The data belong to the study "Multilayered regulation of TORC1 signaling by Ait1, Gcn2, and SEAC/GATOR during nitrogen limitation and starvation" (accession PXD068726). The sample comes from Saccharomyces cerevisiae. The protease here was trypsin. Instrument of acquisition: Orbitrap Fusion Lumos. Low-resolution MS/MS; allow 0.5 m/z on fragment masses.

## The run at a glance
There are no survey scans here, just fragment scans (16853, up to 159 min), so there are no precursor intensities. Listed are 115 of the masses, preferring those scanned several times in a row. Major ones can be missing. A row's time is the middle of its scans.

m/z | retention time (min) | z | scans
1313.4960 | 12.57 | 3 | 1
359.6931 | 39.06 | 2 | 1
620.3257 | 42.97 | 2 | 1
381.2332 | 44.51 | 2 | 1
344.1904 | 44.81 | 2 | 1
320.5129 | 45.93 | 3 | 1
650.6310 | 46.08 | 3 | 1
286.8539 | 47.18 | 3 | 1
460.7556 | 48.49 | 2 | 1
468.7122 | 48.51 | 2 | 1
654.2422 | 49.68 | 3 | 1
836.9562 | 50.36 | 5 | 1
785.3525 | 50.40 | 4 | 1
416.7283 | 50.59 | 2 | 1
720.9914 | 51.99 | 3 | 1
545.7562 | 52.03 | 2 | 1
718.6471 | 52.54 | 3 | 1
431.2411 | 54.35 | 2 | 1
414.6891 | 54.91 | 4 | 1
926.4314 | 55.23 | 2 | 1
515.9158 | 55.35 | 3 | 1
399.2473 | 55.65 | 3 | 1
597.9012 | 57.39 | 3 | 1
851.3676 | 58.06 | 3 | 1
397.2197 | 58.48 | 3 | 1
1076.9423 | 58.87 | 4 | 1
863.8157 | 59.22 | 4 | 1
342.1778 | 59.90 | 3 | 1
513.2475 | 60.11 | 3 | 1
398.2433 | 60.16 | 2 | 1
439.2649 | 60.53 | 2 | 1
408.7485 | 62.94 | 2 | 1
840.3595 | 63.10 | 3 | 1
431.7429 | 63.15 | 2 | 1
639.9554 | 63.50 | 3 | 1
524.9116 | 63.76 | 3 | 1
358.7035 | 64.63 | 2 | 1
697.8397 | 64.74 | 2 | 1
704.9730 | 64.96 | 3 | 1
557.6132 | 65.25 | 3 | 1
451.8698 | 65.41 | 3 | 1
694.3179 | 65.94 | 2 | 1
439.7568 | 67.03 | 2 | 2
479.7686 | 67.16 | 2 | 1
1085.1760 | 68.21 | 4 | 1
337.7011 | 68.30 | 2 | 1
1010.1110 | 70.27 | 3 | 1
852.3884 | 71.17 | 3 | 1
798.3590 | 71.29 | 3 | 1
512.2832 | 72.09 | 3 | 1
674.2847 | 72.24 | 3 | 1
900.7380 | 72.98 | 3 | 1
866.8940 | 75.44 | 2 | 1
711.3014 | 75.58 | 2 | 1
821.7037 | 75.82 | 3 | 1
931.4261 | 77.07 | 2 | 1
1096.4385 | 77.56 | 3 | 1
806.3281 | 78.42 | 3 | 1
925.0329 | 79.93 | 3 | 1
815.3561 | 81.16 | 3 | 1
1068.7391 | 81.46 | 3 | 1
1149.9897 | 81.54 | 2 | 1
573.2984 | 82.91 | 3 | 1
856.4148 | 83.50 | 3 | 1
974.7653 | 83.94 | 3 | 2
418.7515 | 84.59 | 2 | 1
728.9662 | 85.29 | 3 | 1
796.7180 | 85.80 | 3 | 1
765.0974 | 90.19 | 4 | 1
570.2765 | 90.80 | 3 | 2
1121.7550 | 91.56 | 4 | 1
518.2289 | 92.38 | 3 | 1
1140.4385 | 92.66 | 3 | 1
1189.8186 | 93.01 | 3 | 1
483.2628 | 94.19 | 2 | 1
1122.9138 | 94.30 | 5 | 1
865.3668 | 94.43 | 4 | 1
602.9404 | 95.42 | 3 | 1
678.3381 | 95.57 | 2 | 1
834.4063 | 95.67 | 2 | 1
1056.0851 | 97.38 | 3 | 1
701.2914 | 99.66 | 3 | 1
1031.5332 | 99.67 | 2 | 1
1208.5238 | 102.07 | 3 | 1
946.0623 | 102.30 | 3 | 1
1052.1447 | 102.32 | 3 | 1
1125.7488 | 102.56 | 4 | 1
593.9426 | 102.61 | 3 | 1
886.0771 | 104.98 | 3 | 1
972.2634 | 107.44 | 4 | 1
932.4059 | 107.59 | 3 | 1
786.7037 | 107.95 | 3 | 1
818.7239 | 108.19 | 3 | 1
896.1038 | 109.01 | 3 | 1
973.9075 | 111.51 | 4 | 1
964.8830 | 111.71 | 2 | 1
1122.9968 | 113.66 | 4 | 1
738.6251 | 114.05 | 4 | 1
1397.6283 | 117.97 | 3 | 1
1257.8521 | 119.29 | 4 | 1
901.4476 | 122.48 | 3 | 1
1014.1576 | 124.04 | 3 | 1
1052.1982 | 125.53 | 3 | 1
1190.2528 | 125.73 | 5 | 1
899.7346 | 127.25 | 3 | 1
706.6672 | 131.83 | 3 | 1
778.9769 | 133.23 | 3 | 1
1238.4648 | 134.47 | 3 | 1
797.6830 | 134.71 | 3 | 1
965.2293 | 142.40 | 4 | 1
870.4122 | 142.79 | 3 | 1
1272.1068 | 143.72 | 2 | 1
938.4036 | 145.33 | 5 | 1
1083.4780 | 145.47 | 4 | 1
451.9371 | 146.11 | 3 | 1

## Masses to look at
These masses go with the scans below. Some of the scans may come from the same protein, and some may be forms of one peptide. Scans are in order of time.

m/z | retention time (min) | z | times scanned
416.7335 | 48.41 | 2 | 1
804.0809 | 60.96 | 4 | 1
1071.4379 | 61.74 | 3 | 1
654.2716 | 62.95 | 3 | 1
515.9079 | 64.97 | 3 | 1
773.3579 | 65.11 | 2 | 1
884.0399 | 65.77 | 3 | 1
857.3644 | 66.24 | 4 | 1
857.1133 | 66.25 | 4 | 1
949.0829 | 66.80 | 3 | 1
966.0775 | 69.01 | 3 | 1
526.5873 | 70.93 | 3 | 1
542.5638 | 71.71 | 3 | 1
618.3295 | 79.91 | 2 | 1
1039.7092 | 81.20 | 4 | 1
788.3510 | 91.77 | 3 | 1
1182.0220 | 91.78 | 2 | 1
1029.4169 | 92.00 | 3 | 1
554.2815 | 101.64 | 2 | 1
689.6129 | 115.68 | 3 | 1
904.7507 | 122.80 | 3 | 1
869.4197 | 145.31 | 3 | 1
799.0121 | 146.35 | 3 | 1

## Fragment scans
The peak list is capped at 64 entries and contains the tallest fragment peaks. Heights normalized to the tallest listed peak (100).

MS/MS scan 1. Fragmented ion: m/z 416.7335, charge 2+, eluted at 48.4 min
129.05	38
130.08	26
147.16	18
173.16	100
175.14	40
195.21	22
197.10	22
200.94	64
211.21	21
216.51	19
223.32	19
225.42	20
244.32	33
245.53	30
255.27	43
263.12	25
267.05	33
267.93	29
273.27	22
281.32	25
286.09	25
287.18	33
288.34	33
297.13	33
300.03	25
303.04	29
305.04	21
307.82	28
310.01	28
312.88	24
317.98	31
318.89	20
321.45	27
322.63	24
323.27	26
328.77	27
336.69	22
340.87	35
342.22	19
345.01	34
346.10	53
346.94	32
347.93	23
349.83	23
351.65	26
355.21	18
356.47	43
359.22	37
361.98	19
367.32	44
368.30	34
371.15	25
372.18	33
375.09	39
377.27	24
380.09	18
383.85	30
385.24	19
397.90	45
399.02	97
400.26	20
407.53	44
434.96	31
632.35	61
Peak annotations:
- y1, 175.14
- y2, 288.34
- y3, 375.09
- y5, 632.35
- b2, 200.94
- a2, 173.16
- prec-H2O(2+), 407.53
What it could be:
* TVQESLR	possible
Source protein: Alpha-1,2-mannosyltransferase MNN5 (MNN5, P46982), if the peptide is right

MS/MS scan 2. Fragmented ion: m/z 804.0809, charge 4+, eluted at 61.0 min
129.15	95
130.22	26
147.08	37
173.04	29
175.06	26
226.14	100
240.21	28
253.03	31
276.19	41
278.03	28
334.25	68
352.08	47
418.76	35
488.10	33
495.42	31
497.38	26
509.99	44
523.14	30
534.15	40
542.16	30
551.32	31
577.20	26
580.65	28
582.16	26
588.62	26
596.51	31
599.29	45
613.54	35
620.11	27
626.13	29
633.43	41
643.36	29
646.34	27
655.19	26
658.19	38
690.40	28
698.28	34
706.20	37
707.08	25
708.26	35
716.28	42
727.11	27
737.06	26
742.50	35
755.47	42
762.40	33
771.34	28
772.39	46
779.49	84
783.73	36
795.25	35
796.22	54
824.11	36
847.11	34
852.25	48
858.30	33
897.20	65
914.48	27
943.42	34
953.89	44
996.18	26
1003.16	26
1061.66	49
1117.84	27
Peak annotations:
- y1, 175.06
- y2, 276.19
- y4, 534.15
- y5, 633.43
- y7, 943.42
- y14(2+), 852.25
- y17(2+), 1003.16
- b2, 226.14
- b7, 655.19
- b14(2+), 755.47
- y6-H3PO4, 716.28
- b12-H3PO4(2+), 613.54
- b18-H3PO4(2+), 914.48
- prec-H3PO4(4+), 779.49
What it could be:
* KPSIGGDKS[Phospho]EEDGEGEDDKSEET[Phospho]VEETR isolated at M+1	likely
* KPS[Phospho]IGGDKSEEDGEGEDDKSEET[Phospho]VEETR isolated at M+1	unlikely
Source protein: Ino eighty subunit 1 (IES1, P43579)

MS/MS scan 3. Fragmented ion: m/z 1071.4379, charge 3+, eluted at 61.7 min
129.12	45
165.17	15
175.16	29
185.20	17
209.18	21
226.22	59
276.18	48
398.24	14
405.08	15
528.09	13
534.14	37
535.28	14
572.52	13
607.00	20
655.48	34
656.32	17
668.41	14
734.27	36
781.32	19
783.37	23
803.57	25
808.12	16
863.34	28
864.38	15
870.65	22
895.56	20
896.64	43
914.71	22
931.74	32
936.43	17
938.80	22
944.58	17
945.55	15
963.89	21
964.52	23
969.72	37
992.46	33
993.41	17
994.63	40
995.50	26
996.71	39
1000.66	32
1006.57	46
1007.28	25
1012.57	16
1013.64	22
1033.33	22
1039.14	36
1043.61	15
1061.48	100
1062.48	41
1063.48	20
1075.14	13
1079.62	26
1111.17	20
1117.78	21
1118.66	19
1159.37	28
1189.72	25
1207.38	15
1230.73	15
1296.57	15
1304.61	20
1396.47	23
Peak annotations:
- y1, 175.16
- y2, 276.18
- y3, 405.08
- y4, 534.14
- y6, 734.27
- y7, 863.34
- y8, 992.46
- y9, 1159.37
- y26(3+), 996.71
- b2, 226.22
- b7, 655.48
- b8, 783.37
- b10, 1079.62
- b20(2+), 1111.17
- b27(3+), 1013.64
- y10-H3PO4, 1189.72
- y11-H3PO4, 1304.61
- y14-H3PO4(2+), 803.57
- b2-NH3, 209.18
- b18-H3PO4(2+), 914.71
- a4, 398.24
- y9-H3PO4 or b10-H2O, 1061.48
- prec-H3PO4(3+), 1039.14
- y4 M+1, 535.28
- b7 M+1, 656.32
- y7 M+1, 864.38
- y8 M+1, 993.41
What it could be:
* KPSIGGDKS[Phospho]EEDGEGEDDKS[Phospho]EETVEETR	probable
* KPS[Phospho]IGGDKSEEDGEGEDDKS[Phospho]EETVEETR	unlikely
Source protein: Ino eighty subunit 1 (IES1, P43579)

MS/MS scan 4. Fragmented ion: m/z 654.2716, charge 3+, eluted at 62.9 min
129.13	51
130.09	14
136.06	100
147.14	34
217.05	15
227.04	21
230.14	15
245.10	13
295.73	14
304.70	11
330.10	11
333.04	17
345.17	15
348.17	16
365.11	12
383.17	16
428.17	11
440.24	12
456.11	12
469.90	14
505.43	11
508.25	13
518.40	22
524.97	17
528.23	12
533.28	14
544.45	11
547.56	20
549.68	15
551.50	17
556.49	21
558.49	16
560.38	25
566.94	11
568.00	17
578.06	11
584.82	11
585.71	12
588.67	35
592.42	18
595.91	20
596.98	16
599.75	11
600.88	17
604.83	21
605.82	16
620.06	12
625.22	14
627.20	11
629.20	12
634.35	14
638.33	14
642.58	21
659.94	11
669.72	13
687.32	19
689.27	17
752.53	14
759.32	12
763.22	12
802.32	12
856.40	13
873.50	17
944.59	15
Peak annotations:
- y1, 147.14
- y3, 333.04
- y5, 592.42
- y6, 689.27
- y7, 856.40
- y10(2+), 585.71
- b2, 245.10
- y1-H2O, 129.13
- b2-H2O, 227.04
- a2, 217.05
What it could be:
* EDNSDETKADS[Phospho]PMQSVK	confident
Source protein: Ino eighty subunit 1 (IES1, P43579)

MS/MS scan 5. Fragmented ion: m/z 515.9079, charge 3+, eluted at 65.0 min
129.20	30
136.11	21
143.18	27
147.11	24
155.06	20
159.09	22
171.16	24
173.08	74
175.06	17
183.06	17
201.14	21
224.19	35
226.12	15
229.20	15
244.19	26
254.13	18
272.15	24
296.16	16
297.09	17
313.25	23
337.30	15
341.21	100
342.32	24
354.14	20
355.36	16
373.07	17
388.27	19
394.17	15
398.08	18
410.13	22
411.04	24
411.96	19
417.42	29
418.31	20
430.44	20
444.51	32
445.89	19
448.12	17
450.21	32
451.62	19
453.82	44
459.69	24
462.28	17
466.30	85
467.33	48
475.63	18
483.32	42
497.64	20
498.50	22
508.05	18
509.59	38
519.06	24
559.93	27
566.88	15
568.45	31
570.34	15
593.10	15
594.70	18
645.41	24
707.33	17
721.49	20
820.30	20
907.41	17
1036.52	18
Peak annotations:
- y1, 147.11
- y2, 244.19
- y3, 341.21
- y6, 707.33
- y7, 820.30
- y8, 907.41
- y9, 1036.52
- y9(2+), 519.06
- y10(2+), 568.45
- b2, 159.09
- y1-H2O, 129.20
- y2-H2O, 226.12
- y12-H3PO4(2+), 645.41
- b4 or y7(2+), 411.04
- prec-H3PO4(3+), 483.32
What it could be:
* AST[Phospho]AVESLDNHPPK	probable
Source protein: Inorganic phosphate transporter PHO84 (PHO84, P25297)

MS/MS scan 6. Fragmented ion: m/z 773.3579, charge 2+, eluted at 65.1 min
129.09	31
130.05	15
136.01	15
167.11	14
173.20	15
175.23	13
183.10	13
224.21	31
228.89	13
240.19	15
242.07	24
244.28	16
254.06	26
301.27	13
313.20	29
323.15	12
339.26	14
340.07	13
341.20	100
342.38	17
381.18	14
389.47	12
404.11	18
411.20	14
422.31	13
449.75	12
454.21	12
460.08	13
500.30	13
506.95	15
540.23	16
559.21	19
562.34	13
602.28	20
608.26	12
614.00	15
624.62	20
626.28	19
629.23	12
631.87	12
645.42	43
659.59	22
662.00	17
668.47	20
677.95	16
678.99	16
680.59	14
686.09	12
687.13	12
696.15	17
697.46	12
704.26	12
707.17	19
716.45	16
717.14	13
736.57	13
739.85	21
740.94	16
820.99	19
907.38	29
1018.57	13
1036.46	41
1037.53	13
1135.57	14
The same neutral mass as scan 5, at another charge and at about the same time. Shared peaks include that scan's y2, y3, y6, y8 and y9.
Peak annotations:
- y2, 244.28
- y3, 341.20
- y6, 707.17
- y8, 907.38
- y8(2+), 454.21
- y9, 1036.46
- y10, 1135.57
- b4, 411.20
- y1-H2O, 129.09
- y3-H2O, 323.15
- y12-H3PO4(2+), 645.42
- b3-H3PO4, 242.07
- b4-H3PO4, 313.20
- y9 M+1, 1037.53
What it could be:
* AST[Phospho]AVESLDNHPPK	likely
* AS[Phospho]TAVESLDNHPPK	unlikely
Source protein: Inorganic phosphate transporter PHO84 (PHO84, P25297)

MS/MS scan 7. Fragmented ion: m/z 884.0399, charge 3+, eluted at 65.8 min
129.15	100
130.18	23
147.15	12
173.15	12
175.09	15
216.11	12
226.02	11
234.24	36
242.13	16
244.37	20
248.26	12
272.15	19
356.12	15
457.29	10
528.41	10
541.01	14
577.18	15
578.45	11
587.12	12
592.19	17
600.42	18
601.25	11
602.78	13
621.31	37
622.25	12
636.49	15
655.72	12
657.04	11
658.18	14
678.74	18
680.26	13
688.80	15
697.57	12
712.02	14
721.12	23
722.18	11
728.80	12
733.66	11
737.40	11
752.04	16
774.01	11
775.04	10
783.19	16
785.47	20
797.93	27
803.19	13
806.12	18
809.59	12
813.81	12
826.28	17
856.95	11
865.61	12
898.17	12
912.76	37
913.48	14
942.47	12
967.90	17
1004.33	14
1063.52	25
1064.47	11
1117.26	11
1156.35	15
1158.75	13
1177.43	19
Peak annotations:
- y1, 147.15
- y2, 234.24
- y3(2+), 175.09
- y5, 592.19
- y6, 721.12
- y9, 1063.52
- y13(2+), 797.93
- y15(2+), 912.76
- b2, 242.13
- b3, 356.12
- b5, 600.42
- b7, 826.28
- y1-H2O, 129.15
- y2-H2O, 216.11
- b12-H3PO4(2+), 688.80
- b13-H2O(2+), 785.47
- y6 M+1, 722.18
- y9 M+1, 1064.47
What it could be:
* IKNEDEPDDS[Phospho]NHLNEVENEDSK	confident
Source protein: DNA repair protein RAD1 (RAD1, P06777)

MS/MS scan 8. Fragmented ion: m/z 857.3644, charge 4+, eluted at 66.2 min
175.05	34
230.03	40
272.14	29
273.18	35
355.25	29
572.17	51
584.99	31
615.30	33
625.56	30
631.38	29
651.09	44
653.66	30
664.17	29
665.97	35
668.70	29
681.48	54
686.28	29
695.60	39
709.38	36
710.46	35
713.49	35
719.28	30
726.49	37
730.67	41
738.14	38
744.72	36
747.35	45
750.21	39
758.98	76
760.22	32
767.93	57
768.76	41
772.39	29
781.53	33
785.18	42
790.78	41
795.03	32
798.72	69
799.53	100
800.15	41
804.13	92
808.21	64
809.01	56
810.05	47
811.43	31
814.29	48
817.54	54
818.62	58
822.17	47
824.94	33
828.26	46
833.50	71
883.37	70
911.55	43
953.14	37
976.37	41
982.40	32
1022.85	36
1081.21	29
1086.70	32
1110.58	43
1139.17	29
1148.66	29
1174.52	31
Peak annotations:
- y1, 175.05
- y2, 272.14
- y5, 572.17
- y6, 709.38
- y6(2+), 355.25
- y8, 911.55
- y9, 982.40
- y10, 1110.58
- y16(2+), 798.72
- y20(3+), 686.28
What it could be:
* EDERS[Phospho]AGDDNLSGHS[Phospho]VPSSGSAQATTHQTAPR isolated at M+1	possible
* EDERS[Phospho]AGDDNLS[Phospho]GHSVPSSGSAQATTHQTAPR isolated at M+1	unlikely
* EDERS[Phospho]AGDDNLSGHSVPSSGS[Phospho]AQATTHQTAPR isolated at M+1	unlikely
* EDERS[Phospho]AGDDNLSGHSVPS[Phospho]SGSAQATTHQTAPR isolated at M+1	unlikely
Source protein: Protein MEH1 (MEH1, Q02205)

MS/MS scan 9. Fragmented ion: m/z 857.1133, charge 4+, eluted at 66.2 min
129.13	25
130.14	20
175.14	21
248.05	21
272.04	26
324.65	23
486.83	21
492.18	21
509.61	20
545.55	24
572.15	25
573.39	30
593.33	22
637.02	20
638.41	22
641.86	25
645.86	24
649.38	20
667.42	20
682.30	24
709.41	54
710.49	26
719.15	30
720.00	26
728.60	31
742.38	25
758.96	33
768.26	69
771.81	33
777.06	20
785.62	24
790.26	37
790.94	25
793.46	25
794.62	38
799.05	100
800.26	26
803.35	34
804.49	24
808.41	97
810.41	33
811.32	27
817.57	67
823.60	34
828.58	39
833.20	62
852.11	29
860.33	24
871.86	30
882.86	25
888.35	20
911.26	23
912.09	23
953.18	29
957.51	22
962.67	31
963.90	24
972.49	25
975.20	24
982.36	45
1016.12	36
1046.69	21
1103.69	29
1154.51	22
Peak annotations:
- y1, 175.14
- y2, 272.04
- y5, 572.15
- y6, 709.41
- y7, 810.41
- y8, 911.26
- y9, 982.36
- y16(2+), 799.05
- y19(3+), 667.42
- b8, 860.33
- b9, 975.20
- y7-NH3, 793.46
- y6 M+1, 710.49
What it could be:
* EDERSAGDDNLS[Phospho]GHS[Phospho]VPSSGSAQATTHQTAPR	unlikely
* EDERSAGDDNLS[Phospho]GHSVPSSGS[Phospho]AQATTHQTAPR	unlikely
* EDERSAGDDNLS[Phospho]GHSVPS[Phospho]SGSAQATTHQTAPR	unlikely
* EDERSAGDDNLS[Phospho]GHSVPSS[Phospho]GSAQATTHQTAPR	unlikely
Source protein: Protein MEH1 (MEH1, Q02205), if the peptide is right

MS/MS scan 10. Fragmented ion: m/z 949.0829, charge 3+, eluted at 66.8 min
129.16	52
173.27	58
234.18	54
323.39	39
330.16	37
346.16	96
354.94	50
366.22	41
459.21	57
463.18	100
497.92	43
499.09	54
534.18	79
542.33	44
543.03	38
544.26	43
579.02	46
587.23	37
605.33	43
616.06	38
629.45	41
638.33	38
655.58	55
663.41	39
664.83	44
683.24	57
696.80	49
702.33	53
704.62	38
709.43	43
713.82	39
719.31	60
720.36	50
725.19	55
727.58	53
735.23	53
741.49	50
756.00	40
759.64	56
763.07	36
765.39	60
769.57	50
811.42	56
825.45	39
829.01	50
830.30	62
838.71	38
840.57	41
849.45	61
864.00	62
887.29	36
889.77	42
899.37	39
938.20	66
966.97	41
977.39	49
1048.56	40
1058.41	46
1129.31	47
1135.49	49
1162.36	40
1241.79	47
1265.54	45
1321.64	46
Peak annotations:
- y2, 234.18
- y4, 463.18
- y5, 534.18
- y6, 605.33
- y7, 719.31
- y9, 977.39
- y11, 1162.36
- y13(2+), 696.80
- b3, 330.16
- b4, 459.21
What it could be:
* LSEEIKKGS[Phospho]GDDLDDGQEENAANDSK isolated at M+1	probable
Source protein: DNA repair protein RAD1 (RAD1, P06777)

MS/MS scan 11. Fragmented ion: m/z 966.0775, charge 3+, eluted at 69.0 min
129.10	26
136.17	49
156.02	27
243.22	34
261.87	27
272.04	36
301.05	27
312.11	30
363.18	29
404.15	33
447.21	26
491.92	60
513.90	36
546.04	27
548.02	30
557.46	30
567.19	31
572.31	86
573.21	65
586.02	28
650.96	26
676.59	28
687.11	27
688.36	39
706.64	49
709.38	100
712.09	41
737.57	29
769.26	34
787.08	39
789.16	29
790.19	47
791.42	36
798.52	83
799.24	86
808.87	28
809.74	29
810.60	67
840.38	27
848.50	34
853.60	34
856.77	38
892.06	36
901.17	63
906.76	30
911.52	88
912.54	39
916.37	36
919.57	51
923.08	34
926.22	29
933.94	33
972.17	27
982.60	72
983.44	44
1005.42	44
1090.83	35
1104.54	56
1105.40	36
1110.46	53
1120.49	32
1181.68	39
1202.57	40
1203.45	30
Peak annotations:
- y5, 572.31
- y6, 709.38
- y7, 810.60
- y8, 911.52
- y9, 982.60
- y10, 1110.46
- y11, 1181.68
- y16(2+), 799.24
- y17(2+), 848.50
- y18(2+), 892.06
- b12(2+), 650.96
- b15-H3PO4(2+), 737.57
- b17-H3PO4(2+), 809.74
- y8 M+1, 912.54
- y9 M+1, 983.44
What it could be:
* S[Phospho]AGDDNLS[Phospho]GHSVPSSGSAQATTHQTAPR	likely
* SAGDDNLS[Phospho]GHS[Phospho]VPSSGSAQATTHQTAPR	unlikely
* S[Phospho]AGDDNLSGHS[Phospho]VPSSGSAQATTHQTAPR	unlikely
Source protein: Protein MEH1 (MEH1, Q02205)

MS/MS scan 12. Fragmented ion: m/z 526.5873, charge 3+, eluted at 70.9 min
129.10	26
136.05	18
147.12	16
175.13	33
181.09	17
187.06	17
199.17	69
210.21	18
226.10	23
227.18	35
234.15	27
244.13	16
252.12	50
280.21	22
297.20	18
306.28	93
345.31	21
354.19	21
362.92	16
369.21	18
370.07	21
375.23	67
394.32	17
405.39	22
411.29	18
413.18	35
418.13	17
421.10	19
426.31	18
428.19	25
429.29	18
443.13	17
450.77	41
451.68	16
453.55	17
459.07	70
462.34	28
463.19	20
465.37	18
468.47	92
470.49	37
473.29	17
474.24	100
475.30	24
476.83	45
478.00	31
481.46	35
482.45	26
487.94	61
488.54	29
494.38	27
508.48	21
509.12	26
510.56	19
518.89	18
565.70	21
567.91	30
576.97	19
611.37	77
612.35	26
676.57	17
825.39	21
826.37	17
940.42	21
Peak annotations:
- y1, 175.13
- y3, 375.23
- y4, 474.24
- y5, 611.37
- y5(2+), 306.28
- y6(2+), 362.92
- y7, 825.39
- y7(2+), 413.18
- y8, 940.42
- b2, 297.20
- b2-H3PO4, 199.17
- prec-H3PO4(3+), 494.38
- y4 M+1, 475.30
- y5 M+1, 612.35
What it could be:
* [Acetyl]-SS[Phospho]VNKDTIHVAER	possible
* [Acetyl]-S[Phospho]SVNKDTIHVAER	possible
Source protein: Inorganic phosphate transporter PHO84 (PHO84, P25297)

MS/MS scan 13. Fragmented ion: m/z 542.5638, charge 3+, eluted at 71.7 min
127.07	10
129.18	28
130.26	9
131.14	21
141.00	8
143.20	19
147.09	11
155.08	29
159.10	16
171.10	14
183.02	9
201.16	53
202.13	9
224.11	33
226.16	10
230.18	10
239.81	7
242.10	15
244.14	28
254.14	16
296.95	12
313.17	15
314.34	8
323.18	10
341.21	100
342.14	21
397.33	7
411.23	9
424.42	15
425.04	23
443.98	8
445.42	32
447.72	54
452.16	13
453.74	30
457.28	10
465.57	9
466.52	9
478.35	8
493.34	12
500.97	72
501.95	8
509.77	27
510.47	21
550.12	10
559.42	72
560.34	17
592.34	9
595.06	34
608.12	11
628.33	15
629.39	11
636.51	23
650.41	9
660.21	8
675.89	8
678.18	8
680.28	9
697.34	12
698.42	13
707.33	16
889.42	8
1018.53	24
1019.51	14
Against scan 5, this peptide measures about 79.97 Da heavier. Shared peaks include scan 5's b2, y1, y2, y3 and y6. Shifted by that mass, divided by the ion's charge: scan 5's y10(2+) to 608.12.
Peak annotations:
- y1, 147.09
- y2, 244.14
- y3, 341.21
- y4, 478.35
- y4(2+), 239.81
- y5, 592.34
- y6, 707.33
- y10(2+), 608.12
- b2, 159.10
- y2-H2O, 226.16
- y3-H2O, 323.18
- y8-H3PO4, 889.42
- y8-H3PO4(2+), 445.42
- y9-H3PO4, 1018.53
- y11-H3PO4(2+), 595.06
- b2-H2O, 141.00
- b3-H3PO4, 242.10
- b4-H3PO4, 313.17
- a2, 131.14
- y9-H3PO4 M+1, 1019.51
What it could be:
* AST[Phospho]AVES[Phospho]LDNHPPK	possible
* AS[Phospho]TAVES[Phospho]LDNHPPK	possible
Source protein: Inorganic phosphate transporter PHO84 (PHO84, P25297)

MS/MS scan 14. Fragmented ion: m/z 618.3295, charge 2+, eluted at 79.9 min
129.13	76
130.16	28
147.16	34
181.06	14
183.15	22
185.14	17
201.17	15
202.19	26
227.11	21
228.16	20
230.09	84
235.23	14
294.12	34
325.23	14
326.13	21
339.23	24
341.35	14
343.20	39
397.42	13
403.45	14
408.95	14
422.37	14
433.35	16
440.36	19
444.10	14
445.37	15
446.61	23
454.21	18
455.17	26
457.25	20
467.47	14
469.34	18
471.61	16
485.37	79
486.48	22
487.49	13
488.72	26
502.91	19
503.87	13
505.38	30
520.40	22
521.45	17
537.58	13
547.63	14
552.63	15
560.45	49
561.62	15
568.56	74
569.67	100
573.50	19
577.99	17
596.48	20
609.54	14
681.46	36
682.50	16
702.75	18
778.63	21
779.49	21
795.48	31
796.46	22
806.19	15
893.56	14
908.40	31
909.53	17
Peak annotations:
- y1, 147.16
- y4, 485.37
- y6, 779.49
- y7, 893.56
- b2, 230.09
- b3, 343.20
- b4, 457.25
- y1-H2O, 129.13
- y5-H3PO4, 568.56
- y6-H3PO4, 681.46
- y7-H3PO4, 795.48
- b3-H2O, 325.23
- b3-NH3, 326.13
- a2, 202.19
- prec-H3PO4(2+), 569.67
- prec-H2O(2+), 609.54
- y4 M+1, 486.48
- y6-H3PO4 M+1, 682.50
What it could be:
* NDLNLT[Phospho]PLKK	confident
Source protein: Ino eighty subunit 1 (IES1, P43579)

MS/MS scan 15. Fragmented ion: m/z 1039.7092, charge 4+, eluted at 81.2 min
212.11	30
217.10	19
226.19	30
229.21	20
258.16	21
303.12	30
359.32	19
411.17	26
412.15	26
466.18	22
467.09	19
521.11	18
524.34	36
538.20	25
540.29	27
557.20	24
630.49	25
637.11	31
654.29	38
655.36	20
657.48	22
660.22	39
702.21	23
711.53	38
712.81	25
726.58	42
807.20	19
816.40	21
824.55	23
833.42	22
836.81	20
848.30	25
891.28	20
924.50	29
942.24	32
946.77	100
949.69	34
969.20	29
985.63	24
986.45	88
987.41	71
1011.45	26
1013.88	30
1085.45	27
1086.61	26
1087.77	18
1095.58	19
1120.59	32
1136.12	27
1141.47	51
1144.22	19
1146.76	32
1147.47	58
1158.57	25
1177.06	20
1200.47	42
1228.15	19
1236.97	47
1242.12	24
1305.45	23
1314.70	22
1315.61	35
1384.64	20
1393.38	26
Peak annotations:
- y2, 303.12
- y5, 660.22
- y8, 986.45
- y9, 1085.45
- y10, 1200.47
- y11, 1314.70
- y14(2+), 833.42
- y21(2+), 1144.22
- y32(3+), 1146.76
- b2, 229.21
- b8, 816.40
- b7-NH3, 702.21
- y23(2+) or b25-H2O(2+), 1236.97
What it could be:
* NNNSAAFPPTDENPSQGQGSSSSDTTIHNDVPNDNNEQR	probable
Source protein: Protein SAN1 (SAN1, P22470)

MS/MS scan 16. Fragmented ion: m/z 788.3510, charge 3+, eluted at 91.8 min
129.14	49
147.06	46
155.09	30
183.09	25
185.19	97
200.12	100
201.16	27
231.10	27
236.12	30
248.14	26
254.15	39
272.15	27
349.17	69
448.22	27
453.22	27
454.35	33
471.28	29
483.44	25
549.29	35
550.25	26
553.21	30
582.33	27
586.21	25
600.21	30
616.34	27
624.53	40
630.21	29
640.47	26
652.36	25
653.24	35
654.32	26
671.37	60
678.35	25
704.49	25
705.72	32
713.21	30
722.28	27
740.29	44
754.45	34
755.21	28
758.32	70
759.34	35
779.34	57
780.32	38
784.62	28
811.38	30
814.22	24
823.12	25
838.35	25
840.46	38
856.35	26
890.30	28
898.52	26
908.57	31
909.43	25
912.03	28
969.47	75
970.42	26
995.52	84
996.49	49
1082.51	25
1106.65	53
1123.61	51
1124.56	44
Peak annotations:
- y1, 147.06
- y2, 248.14
- y3, 349.17
- y4, 448.22
- y5, 549.29
- y6, 678.35
- y7, 779.34
- y8, 908.57
- y9, 995.52
- y10, 1123.61
- y13(2+), 705.72
- y14(2+), 754.45
- b8, 856.35
- y1-H2O, 129.14
- y2-NH3, 231.10
- b6-H3PO4, 600.21
- b8-H3PO4, 758.32
- b8-H3PO4 M+1, 759.34
- y9 M+1, 996.49
- y10 M+1, 1124.56
What it could be:
* SGS[Phospho]QEEASPSSIQSETETVTTK	possible
* S[Phospho]GSQEEASPSSIQSETETVTTK	possible
* SGSQEEAS[Phospho]PSSIQSETETVTTK	unlikely
Source protein: Ino eighty subunit 1 (IES1, P43579)

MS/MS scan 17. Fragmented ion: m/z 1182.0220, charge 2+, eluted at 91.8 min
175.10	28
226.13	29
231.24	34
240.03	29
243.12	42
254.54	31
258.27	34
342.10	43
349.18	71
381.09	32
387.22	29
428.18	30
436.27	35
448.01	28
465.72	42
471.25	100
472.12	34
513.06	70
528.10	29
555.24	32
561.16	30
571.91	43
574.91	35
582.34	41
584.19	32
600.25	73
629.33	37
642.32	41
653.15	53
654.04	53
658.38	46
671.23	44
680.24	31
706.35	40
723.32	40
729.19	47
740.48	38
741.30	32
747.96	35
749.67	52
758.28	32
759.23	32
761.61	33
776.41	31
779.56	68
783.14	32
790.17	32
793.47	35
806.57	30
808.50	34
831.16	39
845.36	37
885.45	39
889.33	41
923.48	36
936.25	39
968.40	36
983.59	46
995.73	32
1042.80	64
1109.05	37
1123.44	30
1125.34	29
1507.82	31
Peak annotations:
- y3, 349.18
- y4, 448.01
- y7, 779.56
- y9, 995.73
- y10, 1123.44
- y14, 1507.82
- b4-H3PO4, 342.10
- b5-H3PO4, 471.25
- b6-H3PO4, 600.25
- b6-H2O, 680.24
- b7-H3PO4, 671.23
- b8-H3PO4, 758.28
- b5-H3PO4 M+1, 472.12
What it could be:
* S[Phospho]GSQEEASPSSIQSETETVTTK	possible
* SGSQEEASPSS[Phospho]IQSETETVTTK	unlikely
* SGS[Phospho]QEEASPSSIQSETETVTTK	unlikely
Source protein: Ino eighty subunit 1 (IES1, P43579)

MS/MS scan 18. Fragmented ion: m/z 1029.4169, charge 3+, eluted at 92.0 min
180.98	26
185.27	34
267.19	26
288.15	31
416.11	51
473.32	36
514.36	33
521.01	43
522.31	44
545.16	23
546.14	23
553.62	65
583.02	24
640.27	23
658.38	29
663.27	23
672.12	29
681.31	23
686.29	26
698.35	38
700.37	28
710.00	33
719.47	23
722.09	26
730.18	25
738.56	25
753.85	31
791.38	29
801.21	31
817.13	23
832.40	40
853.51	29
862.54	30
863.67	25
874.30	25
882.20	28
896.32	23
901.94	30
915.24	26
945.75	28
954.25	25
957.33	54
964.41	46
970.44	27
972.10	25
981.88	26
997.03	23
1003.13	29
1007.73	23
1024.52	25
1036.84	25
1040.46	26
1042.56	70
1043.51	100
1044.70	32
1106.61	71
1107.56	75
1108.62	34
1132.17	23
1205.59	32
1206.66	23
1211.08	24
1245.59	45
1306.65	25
Peak annotations: -
What it could be: none found

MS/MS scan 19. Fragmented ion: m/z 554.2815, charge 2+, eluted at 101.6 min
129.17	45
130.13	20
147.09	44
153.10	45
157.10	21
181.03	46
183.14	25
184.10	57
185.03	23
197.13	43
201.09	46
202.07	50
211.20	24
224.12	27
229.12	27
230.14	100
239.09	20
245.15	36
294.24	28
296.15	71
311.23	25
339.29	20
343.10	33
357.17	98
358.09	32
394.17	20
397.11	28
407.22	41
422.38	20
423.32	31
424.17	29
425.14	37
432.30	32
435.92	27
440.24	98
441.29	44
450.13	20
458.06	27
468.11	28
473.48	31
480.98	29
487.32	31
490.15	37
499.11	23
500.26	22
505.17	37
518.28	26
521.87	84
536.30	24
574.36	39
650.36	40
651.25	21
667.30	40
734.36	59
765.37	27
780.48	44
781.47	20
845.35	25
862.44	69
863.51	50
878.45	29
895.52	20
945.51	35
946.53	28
Relative to scan 14, this peptide measures about 128.10 Da lighter. Recurring here: scan 14's b2, b3 and y1. Shifted by that mass: scan 14's y4 to 357.17 (y3 here), y7 to 765.37 (y6 here).
Peak annotations:
- y1, 147.09
- y3, 357.17
- y6, 765.37
- y7, 878.45
- b2, 230.14
- b3, 343.10
- y1-H2O, 129.17
- y3-H2O, 339.29
- y6-H3PO4, 667.30
- y7-H3PO4, 780.48
- y8-H3PO4, 895.52
- a2, 202.07
- prec-H3PO4(2+), 505.17
- y3 M+1, 358.09
- y7-H3PO4 M+1, 781.47
What it could be:
* NDLNLT[Phospho]PLK	probable
Source protein: Ino eighty subunit 1 (IES1, P43579)

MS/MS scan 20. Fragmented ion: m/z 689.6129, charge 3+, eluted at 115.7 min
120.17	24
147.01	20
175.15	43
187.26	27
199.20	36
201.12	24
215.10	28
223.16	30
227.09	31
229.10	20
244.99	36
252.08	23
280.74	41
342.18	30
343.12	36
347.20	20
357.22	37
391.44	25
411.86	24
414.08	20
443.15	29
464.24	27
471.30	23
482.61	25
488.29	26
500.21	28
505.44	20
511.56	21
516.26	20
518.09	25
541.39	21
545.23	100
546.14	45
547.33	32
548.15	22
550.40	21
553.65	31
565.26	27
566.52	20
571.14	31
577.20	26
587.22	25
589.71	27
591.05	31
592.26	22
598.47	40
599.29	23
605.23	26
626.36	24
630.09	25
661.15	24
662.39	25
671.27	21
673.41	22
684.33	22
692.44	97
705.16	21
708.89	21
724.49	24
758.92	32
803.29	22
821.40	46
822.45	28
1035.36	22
Peak annotations:
- y1, 175.15
- y4, 488.29
- y4(2+), 244.99
- y5, 545.23
- y6, 692.44
- y7, 821.40
- y10(2+), 589.71
- y4-NH3, 471.30
- F immonium, 120.17
- y5 M+1, 546.14
- y7 M+1, 822.45
What it could be:
* SY[Phospho]DTDPEDELEFGANQR isolated at M+1	possible
* S[Phospho]YDTDPEDELEFGANQR isolated at M+1	unlikely
* SYDT[Phospho]DPEDELEFGANQR isolated at M+1	unlikely
Source protein: Ino eighty subunit 1 (IES1, P43579)

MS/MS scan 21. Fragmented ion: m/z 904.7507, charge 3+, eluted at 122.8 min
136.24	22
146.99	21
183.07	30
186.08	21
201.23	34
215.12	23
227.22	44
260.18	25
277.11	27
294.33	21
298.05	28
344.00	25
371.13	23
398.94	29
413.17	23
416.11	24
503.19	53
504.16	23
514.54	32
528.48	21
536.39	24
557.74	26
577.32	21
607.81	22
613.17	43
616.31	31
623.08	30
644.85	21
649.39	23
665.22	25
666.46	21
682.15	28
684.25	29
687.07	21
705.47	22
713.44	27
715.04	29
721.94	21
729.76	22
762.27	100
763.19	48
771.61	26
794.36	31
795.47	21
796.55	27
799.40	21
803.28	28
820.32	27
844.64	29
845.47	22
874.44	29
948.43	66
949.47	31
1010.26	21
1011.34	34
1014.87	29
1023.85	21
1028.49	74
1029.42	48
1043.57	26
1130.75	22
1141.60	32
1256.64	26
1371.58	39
Peak annotations:
- y1, 146.99
- y2, 260.18
- y4, 536.39
- y5, 665.22
- y6, 762.27
- y8, 948.43
- y17(2+), 1014.87
- b5, 613.17
- b6, 684.25
- b9, 1028.49
- b10, 1141.60
- b11, 1256.64
- b12, 1371.58
- y3-H2O, 371.13
- y9-H2O, 1043.57
- b9-NH3, 1011.34
- y6 M+1, 763.19
- y8 M+1, 949.47
- b9 M+1, 1029.42
What it could be:
* KPC[Carbamidomethyl]QVANDDIDDLS[Phospho]LGEPEFEIK	confident
Source protein: Protein GLC8 (GLC8, P41818)

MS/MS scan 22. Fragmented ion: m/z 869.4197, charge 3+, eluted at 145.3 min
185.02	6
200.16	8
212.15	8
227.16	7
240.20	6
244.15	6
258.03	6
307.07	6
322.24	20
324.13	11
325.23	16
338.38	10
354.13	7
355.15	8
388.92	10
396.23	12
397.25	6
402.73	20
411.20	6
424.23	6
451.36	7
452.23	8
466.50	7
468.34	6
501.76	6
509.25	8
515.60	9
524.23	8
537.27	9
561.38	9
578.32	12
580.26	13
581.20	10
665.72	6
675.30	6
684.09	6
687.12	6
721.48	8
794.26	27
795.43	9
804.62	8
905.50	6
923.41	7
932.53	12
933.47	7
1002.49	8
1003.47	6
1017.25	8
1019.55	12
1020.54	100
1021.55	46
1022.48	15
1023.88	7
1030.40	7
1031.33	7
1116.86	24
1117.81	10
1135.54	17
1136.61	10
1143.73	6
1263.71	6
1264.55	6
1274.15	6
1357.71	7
Peak annotations:
- y2, 322.24
- y3, 451.36
- y4, 580.26
- y7, 923.41
- y8, 1020.54
- y9, 1135.54
- y10, 1263.71
- b2, 212.15
- b3, 325.23
- b4, 396.23
- b5, 509.25
- b9, 1030.40
- y7-H2O, 905.50
- b6-H3PO4, 578.32
- b8-H3PO4(2+), 402.73
- b9-H3PO4, 932.53
- b13-H3PO4(2+), 687.12
- y8-H2O or a9, 1002.49
- b9-H3PO4 M+1, 933.47
- y8 M+1, 1021.55
- y9 M+1, 1136.61
- y10 M+1, 1264.55
What it could be:
* NPLALS[Phospho]PEQLAQQDPETLEEFR isolated at M+1	confident
Source protein: Protein GLC8 (GLC8, P41818)

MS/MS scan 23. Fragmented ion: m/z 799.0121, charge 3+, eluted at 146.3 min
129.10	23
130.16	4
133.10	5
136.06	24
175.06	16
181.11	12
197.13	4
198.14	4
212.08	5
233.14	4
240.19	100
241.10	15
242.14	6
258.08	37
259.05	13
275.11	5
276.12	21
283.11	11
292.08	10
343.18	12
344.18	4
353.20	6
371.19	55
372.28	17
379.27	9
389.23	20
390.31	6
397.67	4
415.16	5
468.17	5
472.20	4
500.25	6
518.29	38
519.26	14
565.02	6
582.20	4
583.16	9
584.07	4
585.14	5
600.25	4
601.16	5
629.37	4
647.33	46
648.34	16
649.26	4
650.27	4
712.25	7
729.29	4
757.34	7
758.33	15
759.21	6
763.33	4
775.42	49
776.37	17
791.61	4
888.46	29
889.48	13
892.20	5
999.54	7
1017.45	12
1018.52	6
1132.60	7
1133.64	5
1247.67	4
Peak annotations:
- y1, 175.06
- y2, 276.12
- y3, 389.23
- y5, 647.33
- y6, 775.42
- y7, 888.46
- y8, 1017.45
- y9, 1132.60
- y10, 1247.67
- b2, 258.08
- b3, 371.19
- y5-H2O, 629.37
- y6-H2O, 757.34
- y6-NH3, 758.33
- y8-H2O, 999.54
- b3-H2O, 353.20
- b10-H3PO4(2+), 583.16
- a3, 343.18
- y4 or b4, 518.29
- Y immonium, 136.06
- b3 M+1, 372.28
- y3 M+1, 390.31
- y5 M+1, 648.34
- y6-NH3 M+1, 759.21
- y6 M+1, 776.37
- y7 M+1, 889.48
- y8 M+1, 1018.52
What it could be:
* [Acetyl]-SQLFYQGDS[Phospho]DDELQEELTR	likely
* [Acetyl]-SQLFY[Phospho]QGDSDDELQEELTR	unlikely
Source protein: DNA repair protein RAD1 (RAD1, P06777)

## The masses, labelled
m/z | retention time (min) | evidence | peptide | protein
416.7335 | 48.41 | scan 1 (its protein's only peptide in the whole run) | TVQESLR (only a guess) | MNN5, if the peptide is right (rests on one peptide)
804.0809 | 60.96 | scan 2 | KPSIGGDKS[Phospho]EEDGEGEDDKSEET[Phospho]VEETR isolated at M+1 (site uncertain) | IES1
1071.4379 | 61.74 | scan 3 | KPSIGGDKS[Phospho]EEDGEGEDDKS[Phospho]EETVEETR (site uncertain) | IES1
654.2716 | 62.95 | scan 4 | EDNSDETKADS[Phospho]PMQSVK | IES1
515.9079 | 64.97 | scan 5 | AST[Phospho]AVESLDNHPPK | PHO84
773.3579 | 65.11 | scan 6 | AST[Phospho]AVESLDNHPPK (site uncertain) | PHO84
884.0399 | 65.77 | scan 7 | IKNEDEPDDS[Phospho]NHLNEVENEDSK | RAD1
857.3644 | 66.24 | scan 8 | EDERS[Phospho]AGDDNLSGHS[Phospho]VPSSGSAQATTHQTAPR isolated at M+1 (site uncertain) | MEH1
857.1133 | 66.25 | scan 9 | EDERSAGDDNLS[Phospho]GHS[Phospho]VPSSGSAQATTHQTAPR (only a guess) | MEH1, if the peptide is right
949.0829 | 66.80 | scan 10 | LSEEIKKGS[Phospho]GDDLDDGQEENAANDSK isolated at M+1 | RAD1
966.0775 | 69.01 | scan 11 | S[Phospho]AGDDNLS[Phospho]GHSVPSSGSAQATTHQTAPR (site uncertain) | MEH1
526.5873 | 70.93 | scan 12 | [Acetyl]-SS[Phospho]VNKDTIHVAER (site uncertain) | PHO84
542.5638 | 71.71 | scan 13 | AST[Phospho]AVES[Phospho]LDNHPPK (site uncertain) | PHO84
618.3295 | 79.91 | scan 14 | NDLNLT[Phospho]PLKK | IES1
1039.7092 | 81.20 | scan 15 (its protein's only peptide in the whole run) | NNNSAAFPPTDENPSQGQGSSSSDTTIHNDVPNDNNEQR | SAN1 (rests on one peptide)
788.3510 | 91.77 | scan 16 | SGS[Phospho]QEEASPSSIQSETETVTTK (site uncertain) | IES1
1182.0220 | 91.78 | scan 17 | S[Phospho]GSQEEASPSSIQSETETVTTK (site uncertain) | IES1
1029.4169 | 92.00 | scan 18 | unlabelled | -
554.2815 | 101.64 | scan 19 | NDLNLT[Phospho]PLK | IES1
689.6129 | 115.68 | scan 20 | SY[Phospho]DTDPEDELEFGANQR isolated at M+1 (site uncertain) | IES1
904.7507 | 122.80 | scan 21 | KPC[Carbamidomethyl]QVANDDIDDLS[Phospho]LGEPEFEIK | GLC8
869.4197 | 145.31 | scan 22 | NPLALS[Phospho]PEQLAQQDPETLEEFR isolated at M+1 | GLC8
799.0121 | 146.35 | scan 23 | [Acetyl]-SQLFYQGDS[Phospho]DDELQEELTR (site uncertain) | RAD1

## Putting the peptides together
- Scans 2, 3, 4, 14, 16, 17, 19 and 20: 6 peptides of Ino eighty subunit 1 (IES1, P43579). These scans cover residues 17-55, 443-459, 485-512 and 562-571 of its 692 residues.
- Scans 5, 6, 12 and 13: 2 peptides of Inorganic phosphate transporter PHO84 (PHO84, P25297). These scans cover residues 2-14 and 315-328 of its 587 residues.
- Scans 7, 10 and 23: 3 peptides of DNA repair protein RAD1 (RAD1, P06777). These scans cover residues 2-20, 31-52 and 605-630 of its 1100 residues.
- Scans 8 and 11: 2 peptides of Protein MEH1 (MEH1, Q02205). These scans cover residues 106-137 of its 184 residues. Scan 9 may belong here too.
- Scans 21 and 22: 2 peptides of Protein GLC8 (GLC8, P41818). These scans cover residues 7-28 and 145-167 of its 229 residues.